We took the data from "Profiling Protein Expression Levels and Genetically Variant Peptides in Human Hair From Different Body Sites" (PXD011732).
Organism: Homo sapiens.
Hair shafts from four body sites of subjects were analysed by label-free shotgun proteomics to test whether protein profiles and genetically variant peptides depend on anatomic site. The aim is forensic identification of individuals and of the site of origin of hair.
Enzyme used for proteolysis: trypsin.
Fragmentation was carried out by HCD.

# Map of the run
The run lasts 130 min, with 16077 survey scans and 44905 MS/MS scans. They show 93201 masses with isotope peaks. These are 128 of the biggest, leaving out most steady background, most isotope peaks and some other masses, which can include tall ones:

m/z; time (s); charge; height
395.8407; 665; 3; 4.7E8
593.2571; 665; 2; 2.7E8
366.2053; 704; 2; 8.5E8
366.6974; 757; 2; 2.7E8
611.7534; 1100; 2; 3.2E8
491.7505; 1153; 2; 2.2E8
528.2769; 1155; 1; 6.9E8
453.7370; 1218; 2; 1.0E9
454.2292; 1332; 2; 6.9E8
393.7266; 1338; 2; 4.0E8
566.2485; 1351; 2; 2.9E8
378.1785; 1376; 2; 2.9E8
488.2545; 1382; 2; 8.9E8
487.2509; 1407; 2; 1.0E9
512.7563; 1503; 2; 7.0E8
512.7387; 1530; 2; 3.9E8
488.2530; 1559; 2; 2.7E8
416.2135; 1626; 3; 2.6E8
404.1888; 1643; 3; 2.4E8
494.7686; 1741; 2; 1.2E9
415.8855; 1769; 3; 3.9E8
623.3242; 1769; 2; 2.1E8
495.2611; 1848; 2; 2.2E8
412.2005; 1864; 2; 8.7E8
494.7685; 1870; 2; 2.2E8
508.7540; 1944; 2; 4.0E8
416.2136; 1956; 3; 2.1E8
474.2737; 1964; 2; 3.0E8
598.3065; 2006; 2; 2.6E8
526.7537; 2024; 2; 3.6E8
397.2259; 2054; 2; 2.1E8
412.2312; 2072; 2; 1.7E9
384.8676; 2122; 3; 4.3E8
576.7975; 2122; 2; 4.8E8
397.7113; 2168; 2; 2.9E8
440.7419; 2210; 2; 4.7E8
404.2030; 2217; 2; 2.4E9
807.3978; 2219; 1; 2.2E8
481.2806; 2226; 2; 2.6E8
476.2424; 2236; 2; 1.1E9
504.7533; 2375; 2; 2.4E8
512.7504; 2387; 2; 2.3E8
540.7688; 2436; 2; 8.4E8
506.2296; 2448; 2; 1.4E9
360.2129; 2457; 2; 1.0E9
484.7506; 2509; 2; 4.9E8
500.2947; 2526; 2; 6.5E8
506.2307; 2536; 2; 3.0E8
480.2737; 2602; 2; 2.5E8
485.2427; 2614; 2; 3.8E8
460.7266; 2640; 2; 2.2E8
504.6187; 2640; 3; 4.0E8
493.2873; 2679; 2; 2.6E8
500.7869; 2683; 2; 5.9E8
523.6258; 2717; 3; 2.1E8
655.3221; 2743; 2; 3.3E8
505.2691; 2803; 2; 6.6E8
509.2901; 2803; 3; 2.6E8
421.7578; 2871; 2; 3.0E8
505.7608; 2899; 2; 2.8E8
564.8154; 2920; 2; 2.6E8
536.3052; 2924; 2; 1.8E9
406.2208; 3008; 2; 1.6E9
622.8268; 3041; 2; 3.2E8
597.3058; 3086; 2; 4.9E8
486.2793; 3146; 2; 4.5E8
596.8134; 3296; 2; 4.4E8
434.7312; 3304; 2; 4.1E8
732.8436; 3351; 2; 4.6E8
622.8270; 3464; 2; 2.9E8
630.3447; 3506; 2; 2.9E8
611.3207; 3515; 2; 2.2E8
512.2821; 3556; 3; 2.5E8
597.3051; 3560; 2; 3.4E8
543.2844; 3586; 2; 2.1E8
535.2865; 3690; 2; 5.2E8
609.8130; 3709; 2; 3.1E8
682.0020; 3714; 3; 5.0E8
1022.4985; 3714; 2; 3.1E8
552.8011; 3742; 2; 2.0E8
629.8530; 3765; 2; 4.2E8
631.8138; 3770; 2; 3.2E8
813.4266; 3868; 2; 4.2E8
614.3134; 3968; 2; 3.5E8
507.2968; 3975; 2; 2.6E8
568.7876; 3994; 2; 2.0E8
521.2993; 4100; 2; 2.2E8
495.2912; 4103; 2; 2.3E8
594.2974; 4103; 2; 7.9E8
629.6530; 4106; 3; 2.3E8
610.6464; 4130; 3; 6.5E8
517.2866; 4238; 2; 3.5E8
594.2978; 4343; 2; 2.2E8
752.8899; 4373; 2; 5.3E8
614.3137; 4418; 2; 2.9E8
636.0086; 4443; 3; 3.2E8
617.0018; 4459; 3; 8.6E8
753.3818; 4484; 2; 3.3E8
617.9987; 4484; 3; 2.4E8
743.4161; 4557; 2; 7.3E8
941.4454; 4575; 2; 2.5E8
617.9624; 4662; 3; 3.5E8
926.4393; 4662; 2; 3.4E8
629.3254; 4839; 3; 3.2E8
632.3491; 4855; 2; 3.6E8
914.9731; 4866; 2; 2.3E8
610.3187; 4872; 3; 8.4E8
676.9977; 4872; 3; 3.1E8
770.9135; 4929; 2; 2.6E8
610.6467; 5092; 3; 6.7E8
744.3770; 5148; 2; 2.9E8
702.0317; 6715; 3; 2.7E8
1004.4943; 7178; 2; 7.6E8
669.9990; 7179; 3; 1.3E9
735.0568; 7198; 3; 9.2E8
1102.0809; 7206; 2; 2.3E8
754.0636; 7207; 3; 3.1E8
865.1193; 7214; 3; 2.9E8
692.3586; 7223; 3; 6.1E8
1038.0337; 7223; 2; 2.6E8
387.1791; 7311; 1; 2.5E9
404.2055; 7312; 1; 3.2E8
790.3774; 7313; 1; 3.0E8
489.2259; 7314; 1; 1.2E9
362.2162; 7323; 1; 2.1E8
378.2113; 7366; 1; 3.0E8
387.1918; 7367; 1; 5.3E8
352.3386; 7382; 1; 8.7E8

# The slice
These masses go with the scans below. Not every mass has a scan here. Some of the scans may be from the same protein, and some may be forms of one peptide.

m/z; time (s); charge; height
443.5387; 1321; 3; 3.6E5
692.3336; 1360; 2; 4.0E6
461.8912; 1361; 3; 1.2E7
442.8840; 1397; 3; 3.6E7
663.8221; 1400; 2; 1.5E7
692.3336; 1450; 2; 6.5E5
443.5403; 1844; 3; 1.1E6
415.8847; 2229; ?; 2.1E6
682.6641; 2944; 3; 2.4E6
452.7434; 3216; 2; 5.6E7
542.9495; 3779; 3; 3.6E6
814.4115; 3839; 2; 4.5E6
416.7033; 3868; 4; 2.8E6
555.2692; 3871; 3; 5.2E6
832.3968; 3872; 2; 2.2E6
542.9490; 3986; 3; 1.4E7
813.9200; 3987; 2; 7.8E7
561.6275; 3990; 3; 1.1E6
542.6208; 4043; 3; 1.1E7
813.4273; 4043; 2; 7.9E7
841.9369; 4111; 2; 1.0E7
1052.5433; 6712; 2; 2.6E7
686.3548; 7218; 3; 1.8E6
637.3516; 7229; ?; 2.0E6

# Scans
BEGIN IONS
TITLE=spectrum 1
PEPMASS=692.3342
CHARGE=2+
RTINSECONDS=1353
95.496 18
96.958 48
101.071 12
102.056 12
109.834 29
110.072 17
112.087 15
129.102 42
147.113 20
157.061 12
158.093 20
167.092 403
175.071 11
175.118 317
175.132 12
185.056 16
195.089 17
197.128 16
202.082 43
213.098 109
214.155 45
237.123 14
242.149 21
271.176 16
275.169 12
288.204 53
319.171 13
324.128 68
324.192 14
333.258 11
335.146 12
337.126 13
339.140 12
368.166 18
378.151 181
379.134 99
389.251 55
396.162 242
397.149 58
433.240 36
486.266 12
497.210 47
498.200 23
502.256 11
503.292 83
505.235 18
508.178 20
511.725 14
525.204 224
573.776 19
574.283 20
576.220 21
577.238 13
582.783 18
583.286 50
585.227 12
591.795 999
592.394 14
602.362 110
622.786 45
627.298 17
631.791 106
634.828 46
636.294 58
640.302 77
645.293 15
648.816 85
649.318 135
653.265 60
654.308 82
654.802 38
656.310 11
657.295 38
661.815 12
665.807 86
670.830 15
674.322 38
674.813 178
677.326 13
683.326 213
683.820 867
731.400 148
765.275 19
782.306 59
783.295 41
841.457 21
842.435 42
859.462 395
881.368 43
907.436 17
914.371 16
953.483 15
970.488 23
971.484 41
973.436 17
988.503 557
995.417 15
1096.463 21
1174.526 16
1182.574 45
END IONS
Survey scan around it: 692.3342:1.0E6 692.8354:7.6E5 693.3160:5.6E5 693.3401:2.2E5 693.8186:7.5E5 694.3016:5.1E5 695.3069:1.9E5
Assignments: y1 +R 175.118 | y2 +L 288.204 | y3 +T 389.251 | y4 +N 503.292 | y5 +V 602.362 | y6 +E 731.400 | y7 +Q 859.462 | y8 +E 988.503 | y9 +H[+57.0215] 1182.574 | y9^2 591.795 | y10^2 +N 648.816 | b2 +SN 202.082 | b3 +H[+57.0215] 396.162 | b4 +E 525.204 | b5 +Q 653.265 | b6 +E 782.306 | b7 +V 881.368 | b8 +N 995.417 | b9 +T 1096.463 | y1-NH3 158.093 | y2-NH3 271.176 | y4-NH3 486.266 | y7-H2O 841.457 | y7-NH3 842.435 | y8-H2O 970.488 | y8-NH3 971.484 | y9-NH3^2 583.286 | y10-NH3^2 640.302 | b2-NH3 185.056 | b3-H2O 378.151 | b3-NH3 379.134 | b4-NH3 508.178 | b6-NH3 765.275 | a3 368.166 | a4 497.210 | p-H2O^2 683.326 | p-NH3^2 683.820 | internal-H[+57.0215]E 324.128 | imm(Q) 101.071 | imm(E) 102.056 | imm(H) 110.072 | imm(R-NH3) 112.087 | y10^2 M+1 649.318
Suggested sequence: SNH[+57.0215]EQEVNTLR
Confidence: 90%
Competing matches: nothing close
From: Keratin, type I cuticular Ha1 (KRT31, Q15323) (or a close relative)

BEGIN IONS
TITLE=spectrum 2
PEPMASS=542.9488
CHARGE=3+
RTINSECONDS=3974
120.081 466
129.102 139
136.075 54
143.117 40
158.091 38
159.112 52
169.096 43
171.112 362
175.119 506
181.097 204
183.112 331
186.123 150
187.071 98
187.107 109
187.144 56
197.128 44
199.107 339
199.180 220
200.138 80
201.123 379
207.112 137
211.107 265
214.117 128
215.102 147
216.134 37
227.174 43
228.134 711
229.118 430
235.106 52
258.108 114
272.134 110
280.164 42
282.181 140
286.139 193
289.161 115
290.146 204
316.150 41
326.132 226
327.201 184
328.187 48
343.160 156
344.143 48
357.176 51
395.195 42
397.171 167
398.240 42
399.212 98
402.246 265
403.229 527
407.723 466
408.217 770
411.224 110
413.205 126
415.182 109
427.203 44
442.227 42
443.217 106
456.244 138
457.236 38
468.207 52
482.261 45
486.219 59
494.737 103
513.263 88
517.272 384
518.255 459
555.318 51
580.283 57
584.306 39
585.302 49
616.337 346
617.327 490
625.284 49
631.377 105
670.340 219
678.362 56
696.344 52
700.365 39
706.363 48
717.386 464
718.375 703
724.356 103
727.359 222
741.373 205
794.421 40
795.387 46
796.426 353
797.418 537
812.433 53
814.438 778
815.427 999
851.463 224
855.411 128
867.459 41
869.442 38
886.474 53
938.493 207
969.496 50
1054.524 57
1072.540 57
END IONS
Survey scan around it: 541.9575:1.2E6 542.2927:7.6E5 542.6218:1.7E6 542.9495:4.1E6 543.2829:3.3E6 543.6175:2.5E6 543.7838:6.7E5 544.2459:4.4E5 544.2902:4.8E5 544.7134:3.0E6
Assignments: y1 +R 175.119 | y2 +N[+0.9840] 290.146 | y3 +L 403.229 | y4 +D 518.255 | y5 +V 617.327 | y6 +T 718.375 | y7 +P 815.427 | y7^2 408.217 | y8 +A 886.474 | y10 +DA 1072.540 | y13^2 +VEV 700.365 | b2 +LN 228.134 | b3 +V 327.201 | b4 +E 456.244 | b5 +V 555.318 | b6 +D 670.340 | b7 +A 741.373 | y1-NH3 158.091 | y2-H2O 272.134 | y7-H2O 797.418 | y7-H2O^2 399.212 | y8-NH3 869.442 | y10-H2O 1054.524 | b2-NH3 211.107 | b7-NH3 724.356 | b8-NH3 795.387 | a2 200.138 | internal-AP 169.096 | internal-PT-CO 171.112 | internal-PT-H2O 181.097 | internal-TV-H2O 183.112 | internal-NV-CO 186.123 | internal-DA 187.071 | internal-VD-CO 187.107 | internal-PT 199.107 | internal-TV 201.123 | internal-NV 214.117 | internal-VD 215.102 | internal-VE 229.118 | internal-DAA 258.108 | internal-VDA 286.139 | internal-TVD 316.150 | internal-EVD-H2O 326.132 | internal-VEV 328.187 | internal-NVE 343.160 | internal-EVD 344.143 | internal-VDAA 357.176 | internal-PTVD 413.205 | internal-EVDA 415.182 | internal-NVEV 442.227
Suggested sequence: LNVEVDAAPTVDLN[+0.9840]R
Confidence: 85%
Competing matches: nothing close
From: Keratin, type I cuticular Ha1 (KRT31, Q15323) (or a close relative)

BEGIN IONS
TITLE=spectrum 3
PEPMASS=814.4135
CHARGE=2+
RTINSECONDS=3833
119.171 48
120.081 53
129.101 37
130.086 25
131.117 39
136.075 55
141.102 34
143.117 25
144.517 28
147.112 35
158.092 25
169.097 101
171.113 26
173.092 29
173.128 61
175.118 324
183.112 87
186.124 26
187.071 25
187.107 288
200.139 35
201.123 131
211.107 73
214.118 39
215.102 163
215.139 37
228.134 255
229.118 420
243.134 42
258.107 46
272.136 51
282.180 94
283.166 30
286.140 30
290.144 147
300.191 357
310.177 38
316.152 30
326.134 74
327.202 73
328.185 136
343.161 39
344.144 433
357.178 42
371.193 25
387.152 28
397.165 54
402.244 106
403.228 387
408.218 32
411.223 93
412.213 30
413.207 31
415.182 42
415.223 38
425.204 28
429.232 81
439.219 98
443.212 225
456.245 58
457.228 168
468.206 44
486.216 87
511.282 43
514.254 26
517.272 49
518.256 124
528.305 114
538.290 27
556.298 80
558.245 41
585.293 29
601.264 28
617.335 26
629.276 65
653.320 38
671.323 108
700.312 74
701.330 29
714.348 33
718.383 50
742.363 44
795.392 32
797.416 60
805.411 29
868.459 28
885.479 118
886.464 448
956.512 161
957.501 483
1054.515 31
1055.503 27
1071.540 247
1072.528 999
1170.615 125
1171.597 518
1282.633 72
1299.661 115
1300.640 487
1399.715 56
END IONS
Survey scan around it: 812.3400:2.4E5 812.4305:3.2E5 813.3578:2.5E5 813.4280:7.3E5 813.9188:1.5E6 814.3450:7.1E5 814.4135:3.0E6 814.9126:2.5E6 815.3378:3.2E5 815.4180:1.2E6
Relative to scan 2, this peptide measures about 0.99 Da heavier. Shared peaks include scan 2's y2, y3, y4, y5, y6, y7^2, y8 and y10. Shifted by that mass: scan 2's b2 to 229.118, b3 to 328.185, b4 to 457.228, b5 to 556.298, b6 to 671.323.
Assignments: y1 +R 175.118 | y2 +N[+0.9840] 290.144 | y3 +L 403.228 | y4 +D 518.256 | y5 +V 617.335 | y6 +T 718.383 | y7^2 +P 408.218 | y8 +A 886.464 | y9 +A 957.501 | y10 +D 1072.528 | y11 +V 1171.597 | y12 +E 1300.640 | y13 +V 1399.715 | b2 +LN[+0.9840] 229.118 | b3 +V 328.185 | b4 +E 457.228 | b5 +V 556.298 | b6 +D 671.323 | b7 +A 742.363 | y1-NH3 158.092 | y2-H2O 272.136 | y7-H2O 797.416 | y8-H2O 868.459 | y10-H2O 1054.515 | y10-NH3 1055.503 | y12-H2O 1282.633 | b2-H2O 211.107 | b3-H2O 310.177 | b4-H2O 439.219 | b5-H2O 538.290 | b6-H2O 653.320 | b8-H2O 795.392 | a2 201.123 | a3 300.191 | a4 429.232 | a5 528.305 | p-H2O^2 805.411 | internal-AP-CO 141.102 | internal-AP 169.097 | internal-DA 187.071 | internal-N[+0.9840]V-CO 187.107 | internal-N[+0.9840]V 215.102 | internal-DAA 258.107 | internal-VDA 286.140 | internal-TVD 316.152 | internal-N[+0.9840]VE-H2O 326.134 | internal-N[+0.9840]VE 344.144 | internal-VDAA 357.178 | internal-PTVD 413.207 | internal-EVDA 415.182 | internal-N[+0.9840]VEV 443.212
Suggested sequence: LN[+0.9840]VEVDAAPTVDLN[+0.9840]R
Confidence: 98%
Competing matches: nothing close
From: Keratin, type I cuticular Ha1 (KRT31, Q15323) (or a close relative)

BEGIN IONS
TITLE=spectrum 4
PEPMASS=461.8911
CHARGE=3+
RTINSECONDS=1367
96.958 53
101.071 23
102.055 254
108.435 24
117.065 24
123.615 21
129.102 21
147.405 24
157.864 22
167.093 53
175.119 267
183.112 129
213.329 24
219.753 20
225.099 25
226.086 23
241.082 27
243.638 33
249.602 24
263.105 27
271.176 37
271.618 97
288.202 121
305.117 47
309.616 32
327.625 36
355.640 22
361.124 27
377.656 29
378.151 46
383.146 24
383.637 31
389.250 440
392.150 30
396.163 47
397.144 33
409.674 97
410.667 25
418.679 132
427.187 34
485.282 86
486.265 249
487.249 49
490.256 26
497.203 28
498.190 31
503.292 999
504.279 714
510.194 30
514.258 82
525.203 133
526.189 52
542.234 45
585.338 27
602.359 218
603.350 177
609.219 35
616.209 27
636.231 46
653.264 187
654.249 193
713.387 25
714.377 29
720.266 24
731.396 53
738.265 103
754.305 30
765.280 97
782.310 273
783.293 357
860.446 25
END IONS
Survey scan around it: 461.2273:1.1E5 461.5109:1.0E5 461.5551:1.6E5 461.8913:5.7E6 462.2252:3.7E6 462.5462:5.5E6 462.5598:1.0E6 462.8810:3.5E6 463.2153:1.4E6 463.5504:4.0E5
Same neutral mass as scan 1, at another charge and at about the same time. A modification may sit on another residue here, which would move the fragments between the two sites. Recurring here: scan 1's b5, b6, y1, y2, y3, y4, y5 and y6.
Assignments: y1 +R 175.119 | y2 +L 288.202 | y3 +T 389.250 | y4 +N 503.292 | y5 +V 602.359 | y6 +E 731.396 | b3 +[+57.0215]-SNH 396.163 | b4 +E 525.203 | b4^2 263.105 | b5 +Q 653.264 | b6 +E 782.310 | y2-NH3 271.176 | y4-H2O 485.282 | y4-NH3 486.265 | y4-NH3^2 243.638 | y5-NH3 585.338 | y6-H2O 713.387 | y6-NH3 714.377 | b3-H2O 378.151 | b5-NH3 636.231 | b6-NH3 765.280 | b6-NH3^2 383.146 | a1 117.065 | a6 754.305 | imm(Q) 101.071 | imm(E) 102.055
Suggested sequence: [+57.0215]-SNHEQEVNTLR
Confidence: 65%
Competing matches: SNH[+57.0215]EQEVNTLR (10%)
From: Keratin, type I cuticular Ha1 (KRT31, Q15323) (or a close relative), if the peptide is right

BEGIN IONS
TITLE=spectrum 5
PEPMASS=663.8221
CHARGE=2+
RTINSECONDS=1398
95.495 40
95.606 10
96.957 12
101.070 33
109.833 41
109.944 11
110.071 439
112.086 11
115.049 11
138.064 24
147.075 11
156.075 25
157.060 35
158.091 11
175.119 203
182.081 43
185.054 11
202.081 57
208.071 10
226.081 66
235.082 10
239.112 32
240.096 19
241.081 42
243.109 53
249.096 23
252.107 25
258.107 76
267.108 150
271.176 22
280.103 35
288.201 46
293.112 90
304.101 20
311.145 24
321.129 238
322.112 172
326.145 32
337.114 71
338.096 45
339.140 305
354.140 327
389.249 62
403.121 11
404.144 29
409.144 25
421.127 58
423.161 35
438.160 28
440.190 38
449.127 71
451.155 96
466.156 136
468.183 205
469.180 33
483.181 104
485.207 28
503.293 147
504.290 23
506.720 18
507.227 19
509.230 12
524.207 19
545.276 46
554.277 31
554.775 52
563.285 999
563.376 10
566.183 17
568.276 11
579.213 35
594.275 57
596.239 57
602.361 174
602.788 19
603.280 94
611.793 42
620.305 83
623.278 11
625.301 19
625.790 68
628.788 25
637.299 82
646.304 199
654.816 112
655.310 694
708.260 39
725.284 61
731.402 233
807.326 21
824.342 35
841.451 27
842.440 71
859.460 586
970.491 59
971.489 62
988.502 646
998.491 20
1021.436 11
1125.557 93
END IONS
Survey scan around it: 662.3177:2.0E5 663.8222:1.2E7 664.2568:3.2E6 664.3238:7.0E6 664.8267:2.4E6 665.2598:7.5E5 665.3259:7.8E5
Compared with scan 1, the neutral mass is about 57.02 Da lighter. The peaks in common include scan 1's y1, y2, y3, y4, y5, y6, y7 and y8. Moved by the same mass: that scan's b3 to 339.140, b4 to 468.183, b5 to 596.239, b6 to 725.284, y9 to 1125.557.
Assignments: y1 +R 175.119 | y2 +L 288.201 | y3 +T 389.249 | y4 +N 503.293 | y5 +V 602.361 | y6 +E 731.402 | y7 +Q 859.460 | y8 +E 988.502 | y9 +H 1125.557 | y9^2 563.285 | y10^2 +N 620.305 | b2 +SN 202.081 | b3 +H 339.140 | b4 +E 468.183 | b5 +Q 596.239 | b6 +E 725.284 | y1-NH3 158.091 | y2-NH3 271.176 | y7-H2O 841.451 | y7-NH3 842.440 | y8-H2O 970.491 | y9-H2O^2 554.277 | y9-NH3^2 554.775 | y10-NH3^2 611.793 | b2-NH3 185.054 | b3-H2O 321.129 | b3-NH3 322.112 | b4-NH3 451.155 | b5-NH3 579.213 | b6-NH3 708.260 | b6-H2O^2 354.140 | b7-NH3 807.326 | b9-H2O 1021.436 | a3 311.145 | a4 440.190 | p-H2O^2 654.816 | p-NH3^2 655.310 | internal-HE-CO 239.112 | internal-EQ-H2O 240.096 | internal-HE-H2O 249.096 | internal-NH 252.107 | internal-EQ 258.107 | internal-HE 267.108 | internal-HEQE 524.207 | imm(Q) 101.070 | imm(H) 110.071 | imm(R-NH3) 112.086 | y8-H2O M+1 971.489
Suggested sequence: SNHEQEVNTLR
Confidence: 99%
Competing matches: nothing close
From: Keratin, type I cuticular Ha1 (KRT31, Q15323) (or a close relative)

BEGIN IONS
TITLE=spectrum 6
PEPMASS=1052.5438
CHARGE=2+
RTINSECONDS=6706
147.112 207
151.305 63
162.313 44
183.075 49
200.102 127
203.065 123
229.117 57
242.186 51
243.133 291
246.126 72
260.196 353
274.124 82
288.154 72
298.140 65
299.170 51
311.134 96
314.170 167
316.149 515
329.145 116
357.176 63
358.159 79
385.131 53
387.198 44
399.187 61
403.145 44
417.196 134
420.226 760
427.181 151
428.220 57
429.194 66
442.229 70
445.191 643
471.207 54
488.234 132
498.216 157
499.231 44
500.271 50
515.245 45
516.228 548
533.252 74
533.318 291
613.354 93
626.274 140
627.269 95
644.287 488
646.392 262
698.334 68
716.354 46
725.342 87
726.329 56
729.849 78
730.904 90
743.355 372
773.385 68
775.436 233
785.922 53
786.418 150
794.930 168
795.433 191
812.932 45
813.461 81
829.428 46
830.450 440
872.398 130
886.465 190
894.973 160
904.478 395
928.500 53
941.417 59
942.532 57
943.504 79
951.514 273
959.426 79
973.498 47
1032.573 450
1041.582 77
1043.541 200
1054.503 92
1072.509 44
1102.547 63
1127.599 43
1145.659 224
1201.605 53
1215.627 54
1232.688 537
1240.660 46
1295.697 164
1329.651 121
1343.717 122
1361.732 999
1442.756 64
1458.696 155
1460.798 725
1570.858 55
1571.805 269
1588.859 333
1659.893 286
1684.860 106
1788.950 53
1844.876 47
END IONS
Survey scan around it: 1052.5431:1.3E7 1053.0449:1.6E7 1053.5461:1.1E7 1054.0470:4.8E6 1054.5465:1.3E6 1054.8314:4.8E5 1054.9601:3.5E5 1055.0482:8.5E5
Assignments: y1 +K 147.112 | y2 +L 260.196 | y3 +C[+57.0215] 420.226 | y5 +LL 646.392 | y6 +E 775.436 | y7 +E 904.478 | y8 +K 1032.573 | y9 +L 1145.659 | y10 +S 1232.688 | y11 +E 1361.732 | y12 +V 1460.798 | y12^2 730.904 | y13 +Q 1588.859 | y13^2 794.930 | y14 +A 1659.893 | y14^2 830.450 | y15 +E 1788.950 | y15^2 894.973 | y16^2 +L 951.514 | b2 +SD 203.065 | b3 +L 316.149 | b4 +E 445.191 | b5 +A 516.228 | b6 +Q 644.287 | b7 +V 743.355 | b8 +E 872.398 | b9 +S 959.426 | b10 +L 1072.509 | b12 +KE 1329.651 | b13 +E 1458.696 | b13^2 729.849 | b15 +LL 1684.860 | b16 +C[+57.0215] 1844.876 | y2-H2O 242.186 | y7-H2O 886.465 | y11-H2O 1343.717 | y13-H2O 1570.858 | y13-H2O^2 785.922 | y13-NH3^2 786.418 | b3-H2O 298.140 | b4-H2O 427.181 | b5-H2O 498.216 | b6-H2O 626.274 | b7-H2O 725.342 | b7-NH3 726.329 | b9-H2O 941.417 | b10-H2O 1054.503 | a3 288.154 | a4 417.196 | a5 488.234 | p-H2O^2 1043.541 | internal-AQ 200.102 | internal-DL 229.117 | internal-LE 243.133 | internal-AQV 299.170 | internal-EAQ-H2O 311.134 | internal-LEA 314.170 | internal-EAQ 329.145 | internal-QVE 357.176 | internal-DLE 358.159 | internal-DLEA 429.194 | internal-LEAQ 442.229 | internal-LKEE 500.271 | y13^2 M+1 795.433
Suggested sequence: SDLEAQVESLKEELLC[+57.0215]LK
Confidence: 50%
Competing matches: SDLEAQVESLKEELIC[+57.0215]LK (50%)
From: Keratin, type I cuticular Ha1 (KRT31, Q15323) (or a close relative)

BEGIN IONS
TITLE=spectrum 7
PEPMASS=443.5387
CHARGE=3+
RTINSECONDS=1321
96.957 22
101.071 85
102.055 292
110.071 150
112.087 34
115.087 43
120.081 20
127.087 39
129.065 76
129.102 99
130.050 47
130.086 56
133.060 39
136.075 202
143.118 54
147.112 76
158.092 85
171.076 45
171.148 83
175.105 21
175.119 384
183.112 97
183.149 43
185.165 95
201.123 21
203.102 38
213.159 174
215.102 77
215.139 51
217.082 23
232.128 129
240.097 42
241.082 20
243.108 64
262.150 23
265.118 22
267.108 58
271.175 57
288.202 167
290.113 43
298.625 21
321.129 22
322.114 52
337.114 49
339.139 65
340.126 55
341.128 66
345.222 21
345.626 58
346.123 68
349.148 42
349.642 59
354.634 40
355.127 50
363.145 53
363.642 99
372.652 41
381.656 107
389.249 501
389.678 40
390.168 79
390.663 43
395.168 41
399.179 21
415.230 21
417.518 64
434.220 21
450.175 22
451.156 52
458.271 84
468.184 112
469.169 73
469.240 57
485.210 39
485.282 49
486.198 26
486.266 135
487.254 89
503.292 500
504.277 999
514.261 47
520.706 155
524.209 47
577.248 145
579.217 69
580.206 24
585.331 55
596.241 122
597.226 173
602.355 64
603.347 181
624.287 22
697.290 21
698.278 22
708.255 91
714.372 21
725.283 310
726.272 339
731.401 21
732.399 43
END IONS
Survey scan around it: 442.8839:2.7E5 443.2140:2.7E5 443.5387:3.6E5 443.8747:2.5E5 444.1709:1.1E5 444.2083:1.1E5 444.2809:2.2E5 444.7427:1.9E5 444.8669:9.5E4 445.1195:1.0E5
Relative to scan 5, the neutral mass is about 1.96 Da heavier. Shared peaks include scan 5's y1, y2 and y3.
Assignments: y1 +R 175.119 | y2 +L 288.202 | y3 +T 389.249 | y4 +N[+0.9840] 504.277 | y5 +V 603.347 | y6 +E 732.399 | b3 +SN[+0.9840]H 340.126 | b4 +E 469.169 | b5 +Q 597.226 | b6 +E 726.272 | b6^2 363.642 | y1-NH3 158.092 | y2-NH3 271.175 | y4-H2O 486.266 | y4-NH3 487.254 | y5-H2O 585.331 | y6-H2O 714.372 | b3-H2O 322.114 | b4-H2O 451.156 | b5-H2O 579.217 | b5-NH3 580.206 | b5-H2O^2 290.113 | b6-H2O 708.255 | b6-H2O^2 354.634 | b6-NH3^2 355.127 | a6 698.278 | internal-VN[+0.9840] 215.102 | internal-TL 215.139 | internal-N[+0.9840]T 217.082 | internal-HE 267.108 | internal-HEQ 395.168 | internal-HEQE 524.209 | imm(Q) 101.071 | imm(E) 102.055 | imm(H) 110.071 | imm(R-NH3) 112.087
Suggested sequence: SN[+0.9840]HEQEVN[+0.9840]TLR
Confidence: 55%
Competing matches: SNHEQ[+0.9840]EVN[+0.9840]TLR (35%)
From: Keratin, type I cuticular Ha1 (KRT31, Q15323) (or a close relative)

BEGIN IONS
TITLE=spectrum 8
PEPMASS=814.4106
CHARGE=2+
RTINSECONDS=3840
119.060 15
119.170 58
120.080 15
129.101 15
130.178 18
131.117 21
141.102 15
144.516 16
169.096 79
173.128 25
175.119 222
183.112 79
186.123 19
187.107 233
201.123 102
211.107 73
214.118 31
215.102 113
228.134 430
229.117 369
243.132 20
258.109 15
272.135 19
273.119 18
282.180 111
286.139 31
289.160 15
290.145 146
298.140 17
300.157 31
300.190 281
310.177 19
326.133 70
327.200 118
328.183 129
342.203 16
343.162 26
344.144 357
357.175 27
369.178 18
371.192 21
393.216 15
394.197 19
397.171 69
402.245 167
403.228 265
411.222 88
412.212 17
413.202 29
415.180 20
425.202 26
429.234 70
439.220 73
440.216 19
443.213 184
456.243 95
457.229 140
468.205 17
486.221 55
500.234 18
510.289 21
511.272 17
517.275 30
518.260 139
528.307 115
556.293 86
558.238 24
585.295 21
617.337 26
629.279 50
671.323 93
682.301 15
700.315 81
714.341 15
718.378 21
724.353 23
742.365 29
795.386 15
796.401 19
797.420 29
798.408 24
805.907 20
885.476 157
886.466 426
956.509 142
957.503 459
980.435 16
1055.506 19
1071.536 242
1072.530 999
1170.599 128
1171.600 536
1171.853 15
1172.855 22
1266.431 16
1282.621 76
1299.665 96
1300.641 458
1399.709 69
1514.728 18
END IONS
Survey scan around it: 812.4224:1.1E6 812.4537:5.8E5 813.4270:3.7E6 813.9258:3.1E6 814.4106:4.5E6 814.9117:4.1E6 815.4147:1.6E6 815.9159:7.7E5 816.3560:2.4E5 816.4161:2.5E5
The same precursor as scan 3 and at about the same time. Recurring here: that scan's y5, y6, y8, y9, y10, y11, y12 and y13.
Assignments: y1 +R 175.119 | y2 +N[+0.9840] 290.145 | y3 +L 403.228 | y4 +D 518.260 | y5 +V 617.337 | y6 +T 718.378 | y8 +AP 886.466 | y9 +A 957.503 | y10 +D 1072.530 | y11 +V 1171.600 | y12 +E 1300.641 | y13 +V 1399.709 | y14 +N[+0.9840] 1514.728 | b2 +LN[+0.9840] 229.117 | b3 +V 328.183 | b4 +E 457.229 | b5 +V 556.293 | b6 +D 671.323 | b7 +A 742.365 | y2-H2O 272.135 | y2-NH3 273.119 | y7-H2O 797.420 | y7-NH3 798.408 | y10-NH3 1055.506 | y12-H2O 1282.621 | b2-H2O 211.107 | b3-H2O 310.177 | b4-H2O 439.220 | b7-H2O 724.353 | b8-H2O 795.386 | a2 201.123 | a3 300.190 | a4 429.234 | a5 528.307 | p-NH3^2 805.907 | internal-AP-CO 141.102 | internal-AP 169.096 | internal-N[+0.9840]V-CO 187.107 | internal-N[+0.9840]V 215.102 | internal-DAA 258.109 | internal-VDA 286.139 | internal-N[+0.9840]VE-H2O 326.133 | internal-N[+0.9840]VE 344.144 | internal-VDAA 357.175 | internal-PTVD 413.202 | internal-EVDA 415.180 | internal-N[+0.9840]VEV 443.213
Suggested sequence: LN[+0.9840]VEVDAAPTVDLN[+0.9840]R
Confidence: 98%
Competing matches: nothing close
From: Keratin, type I cuticular Ha1 (KRT31, Q15323) (or a close relative)

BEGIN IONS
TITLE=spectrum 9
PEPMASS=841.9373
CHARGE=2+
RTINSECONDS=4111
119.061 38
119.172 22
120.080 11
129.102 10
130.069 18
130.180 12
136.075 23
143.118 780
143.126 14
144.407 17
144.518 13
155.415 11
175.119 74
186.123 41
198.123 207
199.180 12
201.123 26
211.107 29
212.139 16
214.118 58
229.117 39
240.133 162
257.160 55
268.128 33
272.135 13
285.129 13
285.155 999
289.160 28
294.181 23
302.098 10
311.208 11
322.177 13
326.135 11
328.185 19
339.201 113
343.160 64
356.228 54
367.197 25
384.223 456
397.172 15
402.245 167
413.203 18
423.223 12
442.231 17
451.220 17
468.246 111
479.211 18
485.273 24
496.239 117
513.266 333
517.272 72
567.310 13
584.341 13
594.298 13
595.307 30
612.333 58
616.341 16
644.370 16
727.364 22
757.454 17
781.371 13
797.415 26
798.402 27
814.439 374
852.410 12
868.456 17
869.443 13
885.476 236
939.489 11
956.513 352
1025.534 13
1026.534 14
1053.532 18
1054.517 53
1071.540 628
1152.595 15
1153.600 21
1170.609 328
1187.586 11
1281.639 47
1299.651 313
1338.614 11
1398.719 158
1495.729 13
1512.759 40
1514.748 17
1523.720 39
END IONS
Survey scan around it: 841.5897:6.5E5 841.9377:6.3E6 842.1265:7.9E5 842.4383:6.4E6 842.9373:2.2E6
Assignments: y1 +R 175.119 | y2 +N 289.160 | y3 +L 402.245 | y4 +D 517.272 | y5 +V 616.341 | y7 +PT 814.439 | y8 +A 885.476 | y9 +A 956.513 | y10 +D 1071.540 | y11 +V 1170.609 | y12 +E 1299.651 | y13 +V 1398.719 | y14 +N 1512.759 | b2 +[+57.0215]-LN 285.155 | b3 +V 384.223 | b4 +E 513.266 | b5 +V 612.333 | b6 +D 727.364 | b7 +A 798.402 | b12 1281.639 | y2-NH3 272.135 | y7-NH3 797.415 | y8-NH3 868.456 | y9-NH3 939.489 | y10-H2O 1053.532 | y10-NH3 1054.517 | y11-H2O 1152.595 | y14-NH3 1495.729 | b2-NH3 268.128 | b3-NH3 367.197 | b4-NH3 496.239 | b5-NH3 595.307 | b7-NH3 781.371 | b8-NH3 852.410 | a1 143.118 | a2 257.160 | a3 356.228 | a4 485.273 | a5 584.341 | internal-NV-CO 186.123 | internal-TV 201.123 | internal-VE-H2O 211.107 | internal-NV 214.118 | internal-VE 229.117 | internal-AAP 240.133 | internal-VEV 328.185 | internal-NVE 343.160 | internal-PTVD 413.203 | internal-NVEV 442.231 | y11-H2O M+1 1153.600
Suggested sequence: [+57.0215]-LNVEVDAAPTVDLNR
Confidence: 50%
Competing matches: nothing close
From: Keratin, type I cuticular Ha1 (KRT31, Q15323) (or a close relative), if the peptide is right

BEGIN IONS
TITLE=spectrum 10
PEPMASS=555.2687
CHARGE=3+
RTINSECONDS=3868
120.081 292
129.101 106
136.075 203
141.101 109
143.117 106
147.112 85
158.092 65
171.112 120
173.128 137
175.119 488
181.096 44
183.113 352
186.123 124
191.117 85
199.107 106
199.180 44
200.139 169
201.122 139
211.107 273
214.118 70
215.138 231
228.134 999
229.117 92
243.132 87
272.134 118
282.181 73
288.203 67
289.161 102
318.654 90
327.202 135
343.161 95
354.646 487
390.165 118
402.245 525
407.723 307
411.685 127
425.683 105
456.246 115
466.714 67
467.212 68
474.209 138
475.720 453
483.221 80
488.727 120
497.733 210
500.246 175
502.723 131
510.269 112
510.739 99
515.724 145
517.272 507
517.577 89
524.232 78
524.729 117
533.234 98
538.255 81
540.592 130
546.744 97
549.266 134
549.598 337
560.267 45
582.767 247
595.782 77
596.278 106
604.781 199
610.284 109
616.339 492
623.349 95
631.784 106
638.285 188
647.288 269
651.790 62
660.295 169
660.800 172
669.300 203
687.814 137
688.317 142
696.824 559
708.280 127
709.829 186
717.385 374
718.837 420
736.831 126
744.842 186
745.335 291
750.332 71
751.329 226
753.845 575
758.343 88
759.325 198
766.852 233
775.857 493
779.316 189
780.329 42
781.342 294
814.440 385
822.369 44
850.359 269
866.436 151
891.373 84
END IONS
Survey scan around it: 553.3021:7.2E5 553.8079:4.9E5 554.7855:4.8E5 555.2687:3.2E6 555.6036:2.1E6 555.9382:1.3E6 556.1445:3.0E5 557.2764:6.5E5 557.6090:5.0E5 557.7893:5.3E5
Relative to scan 2, the neutral mass is about 36.96 Da heavier. Recurring here: scan 2's b2, b3, b4 and y1. Shifted by that mass, divided by the ion's charge: scan 2's y13^2 to 718.837.
Assignments: y1 +R 175.119 | y2 +N 289.161 | y3 +L 402.245 | y4 +D 517.272 | y5 +V 616.339 | y6 +T 717.385 | y7 +P 814.440 | y7^2 407.723 | y11^2 604.781 | y12^2 +E 669.300 | y13^2 +V 718.837 | y14^2 +N 775.857 | y14^3 517.577 | b2 +LN 228.134 | b3 +V 327.202 | b4 +E 456.246 | b6 +VD[+37.9469] 708.280 | b7 +A 779.316 | b8 +A 850.359 | y1-NH3 158.092 | y2-NH3 272.134 | y4-NH3 500.246 | y12-H2O^2 660.295 | y13-H2O^2 709.829 | y14-H2O^2 766.852 | b2-NH3 211.107 | a2 200.139 | a7 751.329 | a8 822.369 | p-H2O^3 549.266 | p-NH3^3 549.598 | internal-PT-CO 171.112 | internal-TV-CO 173.128 | internal-PT-H2O 181.096 | internal-TV-H2O 183.113 | internal-NV-CO 186.123 | internal-PT 199.107 | internal-TV 201.122 | internal-NV 214.118 | internal-VE 229.117 | internal-NVE 343.161 | y12-H2O^2 M+1 660.800
Suggested sequence: LNVEVDAAPTVDLNR plus a calcium ion in place of two protons (+37.947 Da), site not determined
Confidence: 90%
Competing matches: nothing close
From: Keratin, type I cuticular Ha1 (KRT31, Q15323) (or a close relative)

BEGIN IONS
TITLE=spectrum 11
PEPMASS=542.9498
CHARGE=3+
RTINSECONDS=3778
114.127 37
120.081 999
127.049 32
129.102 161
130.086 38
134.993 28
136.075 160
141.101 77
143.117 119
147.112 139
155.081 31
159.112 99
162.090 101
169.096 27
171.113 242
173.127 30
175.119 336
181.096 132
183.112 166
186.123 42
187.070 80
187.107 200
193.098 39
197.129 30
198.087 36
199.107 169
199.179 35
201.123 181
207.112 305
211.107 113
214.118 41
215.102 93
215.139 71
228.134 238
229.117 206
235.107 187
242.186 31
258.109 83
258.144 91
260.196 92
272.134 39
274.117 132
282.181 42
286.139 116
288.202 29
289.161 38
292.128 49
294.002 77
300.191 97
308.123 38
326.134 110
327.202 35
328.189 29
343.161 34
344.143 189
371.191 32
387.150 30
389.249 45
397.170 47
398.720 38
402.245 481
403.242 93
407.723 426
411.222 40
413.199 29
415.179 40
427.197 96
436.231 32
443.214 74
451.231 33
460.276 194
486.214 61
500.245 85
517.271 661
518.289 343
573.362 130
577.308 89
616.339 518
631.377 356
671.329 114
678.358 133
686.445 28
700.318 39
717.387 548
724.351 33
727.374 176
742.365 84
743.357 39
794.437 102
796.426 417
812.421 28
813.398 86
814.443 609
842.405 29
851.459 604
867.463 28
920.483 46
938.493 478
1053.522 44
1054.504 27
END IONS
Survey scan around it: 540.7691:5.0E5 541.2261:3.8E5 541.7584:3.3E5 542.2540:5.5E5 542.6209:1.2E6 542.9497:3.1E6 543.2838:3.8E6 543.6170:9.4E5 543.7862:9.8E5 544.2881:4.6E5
Against scan 8, this peptide measures about 0.98 Da lighter. The peaks in common include scan 8's b2, b3, b6, b7 and y1. Shifted by that mass: scan 8's y2 to 289.161, y3 to 402.245, y4 to 517.271, y6 to 717.387.
Assignments: y1 +R 175.119 | y2 +N 289.161 | y3 +L 402.245 | y4 +D 517.271 | y5 +V 616.339 | y6 +T 717.387 | y7 +P 814.443 | y7^2 407.723 | b2 +LN[+0.9840] 229.117 | b3 +V 328.189 | b6 +EVD 671.329 | b7 +A 742.365 | b8 +A 813.398 | y2-NH3 272.134 | y4-NH3 500.245 | y7-H2O 796.426 | y7-H2O^2 398.720 | y8-H2O 867.463 | y9-H2O 938.493 | y10-H2O 1053.522 | y10-NH3 1054.504 | b2-H2O 211.107 | b7-H2O 724.351 | a2 201.123 | a3 300.191 | internal-AP-CO 141.101 | internal-AP 169.096 | internal-PT-CO 171.113 | internal-PT-H2O 181.096 | internal-DA 187.070 | internal-N[+0.9840]V-CO 187.107 | internal-PT 199.107 | internal-N[+0.9840]V 215.102 | internal-LN 228.134 | internal-DAA 258.109 | internal-VDA 286.139 | internal-N[+0.9840]VE-H2O 326.134 | internal-DLN 343.161 | internal-N[+0.9840]VE 344.143 | internal-PTVD 413.199 | internal-EVDA 415.179 | internal-N[+0.9840]VEV 443.214
Suggested sequence: LN[+0.9840]VEVDAAPTVDLNR
Confidence: 70%
Competing matches: nothing close
From: Keratin, type I cuticular Ha1 (KRT31, Q15323) (or a close relative), if the peptide is right

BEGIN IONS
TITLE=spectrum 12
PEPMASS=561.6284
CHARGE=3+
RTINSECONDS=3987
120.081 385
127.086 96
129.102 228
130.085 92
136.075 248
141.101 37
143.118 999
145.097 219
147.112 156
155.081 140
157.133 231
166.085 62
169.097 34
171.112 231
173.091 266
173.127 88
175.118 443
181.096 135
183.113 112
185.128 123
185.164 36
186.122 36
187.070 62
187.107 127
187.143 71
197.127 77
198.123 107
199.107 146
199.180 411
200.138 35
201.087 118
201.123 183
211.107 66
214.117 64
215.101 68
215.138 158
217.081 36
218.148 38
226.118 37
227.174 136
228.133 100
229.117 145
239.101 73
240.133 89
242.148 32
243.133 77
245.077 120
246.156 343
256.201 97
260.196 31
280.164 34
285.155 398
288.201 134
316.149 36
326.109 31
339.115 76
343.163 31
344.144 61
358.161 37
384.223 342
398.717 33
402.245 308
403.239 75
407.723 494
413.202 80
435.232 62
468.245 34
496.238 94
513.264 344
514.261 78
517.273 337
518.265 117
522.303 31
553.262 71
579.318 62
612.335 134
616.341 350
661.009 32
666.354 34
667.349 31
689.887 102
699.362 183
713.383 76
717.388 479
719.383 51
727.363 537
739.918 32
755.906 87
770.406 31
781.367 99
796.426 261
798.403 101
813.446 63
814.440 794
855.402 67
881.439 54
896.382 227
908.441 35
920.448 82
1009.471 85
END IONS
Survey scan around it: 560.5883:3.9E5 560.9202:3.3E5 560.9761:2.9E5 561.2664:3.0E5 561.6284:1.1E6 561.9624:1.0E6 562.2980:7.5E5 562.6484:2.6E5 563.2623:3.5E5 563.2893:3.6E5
Against scan 10, the neutral mass is about 19.08 Da heavier. Recurring here: scan 10's y1, y3, y4, y5, y6, y7 and y7^2. Moved by the same mass: that scan's b6 to 727.363, b7 to 798.403.
Assignments: y1 +R 175.118 | y3 +LN 402.245 | y4 +D 517.273 | y5 +V 616.341 | y6 +T 717.388 | y7 +P 814.440 | y7^2 407.723 | b1 +[+57.0215]-L 171.112 | b2 +N 285.155 | b3 +V 384.223 | b4 +E 513.264 | b5 +V 612.335 | b6 +D 727.363 | b7 +A 798.403 | y7-H2O 796.426 | y7-H2O^2 398.717 | b4-NH3 496.238 | b7-NH3 781.367 | a1 143.118 | a6 699.362 | a7 770.406 | internal-AP-CO 141.101 | internal-AP 169.097 | internal-TV-CO 173.127 | internal-PT-H2O 181.096 | internal-TV-H2O 183.113 | internal-NV-CO 186.122 | internal-DA 187.070 | internal-VD-CO 187.107 | internal-PT 199.107 | internal-LN-CO 200.138 | internal-TV 201.123 | internal-VE-H2O 211.107 | internal-NV 214.117 | internal-VD 215.101 | internal-LN 228.133 | internal-VE 229.117 | internal-AAP 240.133 | internal-TVD 316.149 | internal-NVE 343.163 | internal-EVD 344.144 | internal-PTVD 413.202
Suggested sequence: [+57.0215]-LNVEVDAAPTVDLNR
Confidence: 90%
Competing matches: nothing close
From: Keratin, type I cuticular Ha1 (KRT31, Q15323) (or a close relative)

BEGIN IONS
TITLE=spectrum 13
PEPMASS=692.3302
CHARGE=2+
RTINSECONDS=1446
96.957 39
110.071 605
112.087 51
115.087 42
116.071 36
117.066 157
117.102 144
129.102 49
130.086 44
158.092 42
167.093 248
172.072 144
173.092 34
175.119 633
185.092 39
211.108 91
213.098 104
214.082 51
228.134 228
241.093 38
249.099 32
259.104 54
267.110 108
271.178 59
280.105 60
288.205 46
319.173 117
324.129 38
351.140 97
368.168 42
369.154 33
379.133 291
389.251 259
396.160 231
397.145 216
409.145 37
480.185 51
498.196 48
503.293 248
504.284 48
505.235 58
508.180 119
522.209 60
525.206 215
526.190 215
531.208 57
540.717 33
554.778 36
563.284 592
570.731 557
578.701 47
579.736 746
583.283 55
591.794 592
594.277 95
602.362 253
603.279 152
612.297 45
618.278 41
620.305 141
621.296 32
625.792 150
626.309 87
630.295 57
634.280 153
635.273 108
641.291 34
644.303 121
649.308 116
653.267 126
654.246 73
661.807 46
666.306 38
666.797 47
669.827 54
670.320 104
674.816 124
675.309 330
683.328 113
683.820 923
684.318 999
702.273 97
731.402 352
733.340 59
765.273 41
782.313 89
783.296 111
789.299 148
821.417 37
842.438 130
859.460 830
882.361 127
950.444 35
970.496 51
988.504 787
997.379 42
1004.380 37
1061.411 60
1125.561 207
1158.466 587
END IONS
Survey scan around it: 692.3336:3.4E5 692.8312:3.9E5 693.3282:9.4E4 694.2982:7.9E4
Same precursor as scan 1, but 2 min later. A modification may sit on another residue here, which would move the fragments between the two sites. Shared peaks include that scan's y1, y2, y3, y4, y5, y6, y7 and y8.
Assignments: y1 +R 175.119 | y2 +L 288.205 | y3 +T 389.251 | y4 +N 503.293 | y5 +V 602.362 | y6 +E 731.402 | y7 +Q 859.460 | y8 +E 988.504 | y9 +H 1125.561 | y9^2 563.284 | y10^2 +N 620.305 | b2 +[+57.0215]-SN 259.104 | b3 +H 396.160 | b4 +E 525.206 | b5 +Q 653.267 | b6 +E 782.313 | y1-NH3 158.092 | y2-NH3 271.178 | y7-NH3 842.438 | y8-H2O 970.496 | y9-NH3^2 554.778 | b2-H2O 241.093 | b3-NH3 379.133 | b4-NH3 508.180 | b6-NH3 765.273 | a1 117.066 | a3 368.168 | p-H2O^2 683.328 | p-NH3^2 683.820 | internal-HE-H2O 249.099 | internal-HE 267.110 | imm(H) 110.071 | imm(R-NH3) 112.087 | p-NH3^2 M+1 684.318
Suggested sequence: [+57.0215]-SNHEQEVNTLR
Confidence: 90%
Competing matches: nothing close
From: Keratin, type I cuticular Ha1 (KRT31, Q15323) (or a close relative)

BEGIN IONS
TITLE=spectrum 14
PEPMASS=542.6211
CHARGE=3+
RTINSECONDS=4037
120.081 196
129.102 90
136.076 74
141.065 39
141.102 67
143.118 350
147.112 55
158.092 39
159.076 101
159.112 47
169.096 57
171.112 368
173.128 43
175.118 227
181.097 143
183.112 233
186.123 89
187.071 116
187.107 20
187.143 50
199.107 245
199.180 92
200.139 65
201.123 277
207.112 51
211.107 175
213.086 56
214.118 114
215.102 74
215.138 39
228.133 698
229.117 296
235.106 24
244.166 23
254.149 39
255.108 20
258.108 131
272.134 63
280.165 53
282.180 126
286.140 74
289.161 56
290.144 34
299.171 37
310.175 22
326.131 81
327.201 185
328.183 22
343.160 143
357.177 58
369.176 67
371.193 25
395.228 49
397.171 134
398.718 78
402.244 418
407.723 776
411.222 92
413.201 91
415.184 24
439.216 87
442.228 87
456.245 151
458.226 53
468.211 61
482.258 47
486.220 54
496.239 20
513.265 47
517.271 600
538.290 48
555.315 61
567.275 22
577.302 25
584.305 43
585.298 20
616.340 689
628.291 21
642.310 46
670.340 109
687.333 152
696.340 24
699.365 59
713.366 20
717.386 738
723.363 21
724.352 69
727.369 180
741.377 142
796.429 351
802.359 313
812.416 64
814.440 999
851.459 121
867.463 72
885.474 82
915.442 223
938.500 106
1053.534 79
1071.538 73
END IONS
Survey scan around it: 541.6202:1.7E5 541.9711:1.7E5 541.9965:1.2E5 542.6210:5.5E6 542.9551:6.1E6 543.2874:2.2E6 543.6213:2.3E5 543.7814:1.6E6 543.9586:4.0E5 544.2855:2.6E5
Relative to scan 12, this peptide measures about 57.02 Da lighter. Recurring here: scan 12's y1, y3, y4, y5, y6, y7 and y7^2. Shifted by that mass: that scan's b2 to 228.133, b3 to 327.201, b4 to 456.245, b5 to 555.315, b6 to 670.340.
Assignments: y1 +R 175.118 | y2 +N 289.161 | y3 +L 402.244 | y4 +D 517.271 | y5 +V 616.340 | y6 +T 717.386 | y7 +P 814.440 | y7^2 407.723 | y8 +A 885.474 | y10 +DA 1071.538 | b2 +LN 228.133 | b3 +V 327.201 | b4 +E 456.245 | b5 +V 555.315 | b6 +D 670.340 | b7 +A 741.377 | b8 +A 812.416 | y1-NH3 158.092 | y2-NH3 272.134 | y7-H2O 796.429 | y7-H2O^2 398.718 | y8-H2O 867.463 | y9-H2O 938.500 | y10-H2O 1053.534 | b2-NH3 211.107 | b3-NH3 310.175 | b4-NH3 439.216 | b5-NH3 538.290 | b7-H2O 723.363 | b7-NH3 724.352 | a2 200.139 | internal-AP-CO 141.102 | internal-DA-CO 159.076 | internal-AP 169.096 | internal-PT-CO 171.112 | internal-TV-CO 173.128 | internal-PT-H2O 181.097 | internal-TV-H2O 183.112 | internal-NV-CO 186.123 | internal-DA 187.071 | internal-VD-CO 187.107 | internal-PT 199.107 | internal-TV 201.123 | internal-NV 214.118 | internal-VD 215.102 | internal-VE 229.117 | internal-DAA 258.108 | internal-VDA 286.140 | internal-VEV 328.183 | internal-NVE 343.160 | internal-VDAA 357.177 | internal-PTVD 413.201 | internal-EVDA 415.184 | internal-NVEV 442.228
Suggested sequence: LNVEVDAAPTVDLNR
Confidence: 99%
Competing matches: nothing close
From: Keratin, type I cuticular Ha1 (KRT31, Q15323) (or a close relative)

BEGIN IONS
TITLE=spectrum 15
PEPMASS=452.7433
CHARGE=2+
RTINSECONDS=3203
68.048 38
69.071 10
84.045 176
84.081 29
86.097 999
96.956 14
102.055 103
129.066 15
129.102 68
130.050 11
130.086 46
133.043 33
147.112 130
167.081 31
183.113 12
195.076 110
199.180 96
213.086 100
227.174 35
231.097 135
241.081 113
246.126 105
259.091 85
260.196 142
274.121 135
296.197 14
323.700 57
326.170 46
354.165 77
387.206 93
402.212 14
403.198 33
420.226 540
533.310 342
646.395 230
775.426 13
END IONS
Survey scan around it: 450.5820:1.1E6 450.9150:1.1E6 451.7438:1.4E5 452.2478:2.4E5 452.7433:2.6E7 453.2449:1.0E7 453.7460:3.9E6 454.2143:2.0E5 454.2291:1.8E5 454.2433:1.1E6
Assignments: y1 +K 147.112 | y2 +L 260.196 | y3 +C[+57.0215] 420.226 | y4 +L 533.310 | y5 +L 646.395 | y5^2 323.700 | b2 +EE 259.091 | y1-H2O 129.102 | y1-NH3 130.086 | y3-NH3 403.198 | b2-H2O 241.081 | b3-H2O 354.165 | a1 102.055 | a2 231.097 | internal-LL-CO 199.180 | internal-LL 227.174 | internal-LC[+57.0215]-CO 246.126 | internal-LC[+57.0215] 274.121 | internal-LLC[+57.0215] 387.206 | imm(E-H2O) 84.045 | imm(K-NH3) 84.081 | imm(L/I) 86.097 | imm(C(cam)) 133.043
Suggested sequence: EELLC[+57.0215]LK
Confidence: 50%
Competing matches: EELIC[+57.0215]LK (50%)
From: Keratin, type I cuticular Ha1 (KRT31, Q15323) (or a close relative)

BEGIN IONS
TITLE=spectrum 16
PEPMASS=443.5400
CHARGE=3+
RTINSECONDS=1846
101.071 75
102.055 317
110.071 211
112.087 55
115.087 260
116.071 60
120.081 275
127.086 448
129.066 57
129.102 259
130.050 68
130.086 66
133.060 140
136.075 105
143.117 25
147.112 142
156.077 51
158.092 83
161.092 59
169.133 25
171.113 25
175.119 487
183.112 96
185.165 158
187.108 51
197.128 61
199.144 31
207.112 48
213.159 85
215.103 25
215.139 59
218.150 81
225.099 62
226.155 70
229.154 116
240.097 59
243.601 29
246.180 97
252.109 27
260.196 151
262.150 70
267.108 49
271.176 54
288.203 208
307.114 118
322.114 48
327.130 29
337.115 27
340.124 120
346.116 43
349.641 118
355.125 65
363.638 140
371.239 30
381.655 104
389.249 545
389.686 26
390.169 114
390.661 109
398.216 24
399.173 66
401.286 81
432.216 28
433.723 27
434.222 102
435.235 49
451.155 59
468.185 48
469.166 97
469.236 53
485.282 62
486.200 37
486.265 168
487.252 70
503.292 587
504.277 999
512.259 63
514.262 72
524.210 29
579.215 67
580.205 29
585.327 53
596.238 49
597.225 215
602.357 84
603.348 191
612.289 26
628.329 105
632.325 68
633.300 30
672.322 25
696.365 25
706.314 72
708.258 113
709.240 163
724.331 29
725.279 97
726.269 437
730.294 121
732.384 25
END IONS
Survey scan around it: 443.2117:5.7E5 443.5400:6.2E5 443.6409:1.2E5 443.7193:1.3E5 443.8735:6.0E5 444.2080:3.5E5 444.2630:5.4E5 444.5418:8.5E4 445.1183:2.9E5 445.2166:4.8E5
Against scan 5, this peptide measures about 1.97 Da heavier. The peaks in common include scan 5's y1, y2 and y3.
Assignments: y1 +R 175.119 | y2 +L 288.203 | y3 +T 389.249 | y4 +N[+0.9840] 504.277 | y5 +V 603.348 | y6 +E 732.384 | b3 +SN[+0.9840]H 340.124 | b4 +E 469.166 | b5 +Q 597.225 | b6 +E 726.269 | b6^2 363.638 | y1-NH3 158.092 | y2-NH3 271.176 | y3-H2O 371.239 | y4-H2O 486.265 | y4-NH3 487.252 | y10-H2O^2 612.289 | b3-H2O 322.114 | b4-H2O 451.155 | b5-H2O 579.215 | b6-H2O 708.258 | b6-NH3 709.240 | b6-NH3^2 355.125 | internal-VN[+0.9840]-CO 187.108 | internal-TL-H2O 197.128 | internal-VN[+0.9840] 215.103 | internal-TL 215.139 | internal-HE 267.108 | internal-HEQE 524.210 | imm(Q) 101.071 | imm(E) 102.055 | imm(H) 110.071 | imm(R-NH3) 112.087
Suggested sequence: SN[+0.9840]HEQEVN[+0.9840]TLR
Confidence: 98%
Competing matches: nothing close
From: Keratin, type I cuticular Ha1 (KRT31, Q15323) (or a close relative)

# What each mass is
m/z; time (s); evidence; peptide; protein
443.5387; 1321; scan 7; SN[+0.9840]HEQEVN[+0.9840]TLR (site uncertain); KRT31 (or a close relative)
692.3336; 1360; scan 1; SNH[+57.0215]EQEVNTLR; KRT31 (or a close relative)
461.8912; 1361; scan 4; [+57.0215]-SNHEQEVNTLR (uncertain); KRT31 (or a close relative), if the peptide is right
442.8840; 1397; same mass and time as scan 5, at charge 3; SNHEQEVNTLR; KRT31 (or a close relative)
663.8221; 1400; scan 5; SNHEQEVNTLR; KRT31 (or a close relative)
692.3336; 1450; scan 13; [+57.0215]-SNHEQEVNTLR; KRT31 (or a close relative)
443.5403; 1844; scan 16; SN[+0.9840]HEQEVN[+0.9840]TLR; KRT31 (or a close relative)
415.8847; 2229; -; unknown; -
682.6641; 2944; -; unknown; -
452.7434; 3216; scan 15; EELLC[+57.0215]LK (I or L uncertain); KRT31 (or a close relative)
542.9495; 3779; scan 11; LN[+0.9840]VEVDAAPTVDLNR (uncertain); KRT31 (or a close relative), if the peptide is right
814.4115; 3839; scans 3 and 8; LN[+0.9840]VEVDAAPTVDLN[+0.9840]R; KRT31 (or a close relative)
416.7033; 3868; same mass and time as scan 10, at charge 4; LNVEVDAAPTVDLNR + a calcium ion in place of two protons (+37.947 Da) (site open); KRT31 (or a close relative)
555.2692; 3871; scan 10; LNVEVDAAPTVDLNR + a calcium ion in place of two protons (+37.947 Da) (site open); KRT31 (or a close relative)
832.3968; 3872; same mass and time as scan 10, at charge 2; LNVEVDAAPTVDLNR and a calcium ion in place of two protons (+37.947 Da), position not fixed by the fragments; KRT31 (or a close relative)
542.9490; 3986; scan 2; LNVEVDAAPTVDLN[+0.9840]R; KRT31 (or a close relative)
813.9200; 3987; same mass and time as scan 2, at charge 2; LNVEVDAAPTVDLN[+0.9840]R; KRT31 (or a close relative)
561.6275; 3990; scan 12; [+57.0215]-LNVEVDAAPTVDLNR; KRT31 (or a close relative)
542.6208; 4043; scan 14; LNVEVDAAPTVDLNR; KRT31 (or a close relative)
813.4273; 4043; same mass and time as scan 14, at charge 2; LNVEVDAAPTVDLNR; KRT31 (or a close relative)
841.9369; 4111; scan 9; [+57.0215]-LNVEVDAAPTVDLNR (uncertain); KRT31 (or a close relative), if the peptide is right
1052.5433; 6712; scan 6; SDLEAQVESLKEELLC[+57.0215]LK (I or L uncertain); KRT31 (or a close relative)
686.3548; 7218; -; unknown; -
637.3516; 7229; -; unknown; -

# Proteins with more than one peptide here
- Scans 1, 2, 3, 5, 6, 7, 8, 10, 12, 13, 14, 15 and 16: 4 peptides of Keratin, type I cuticular Ha1 (KRT31, Q15323). These scans cover residues 174-202 and 209-223 of its 416 residues. 2 of the peptides could also come from a close relative. Scans 4, 9 and 11 may belong here too.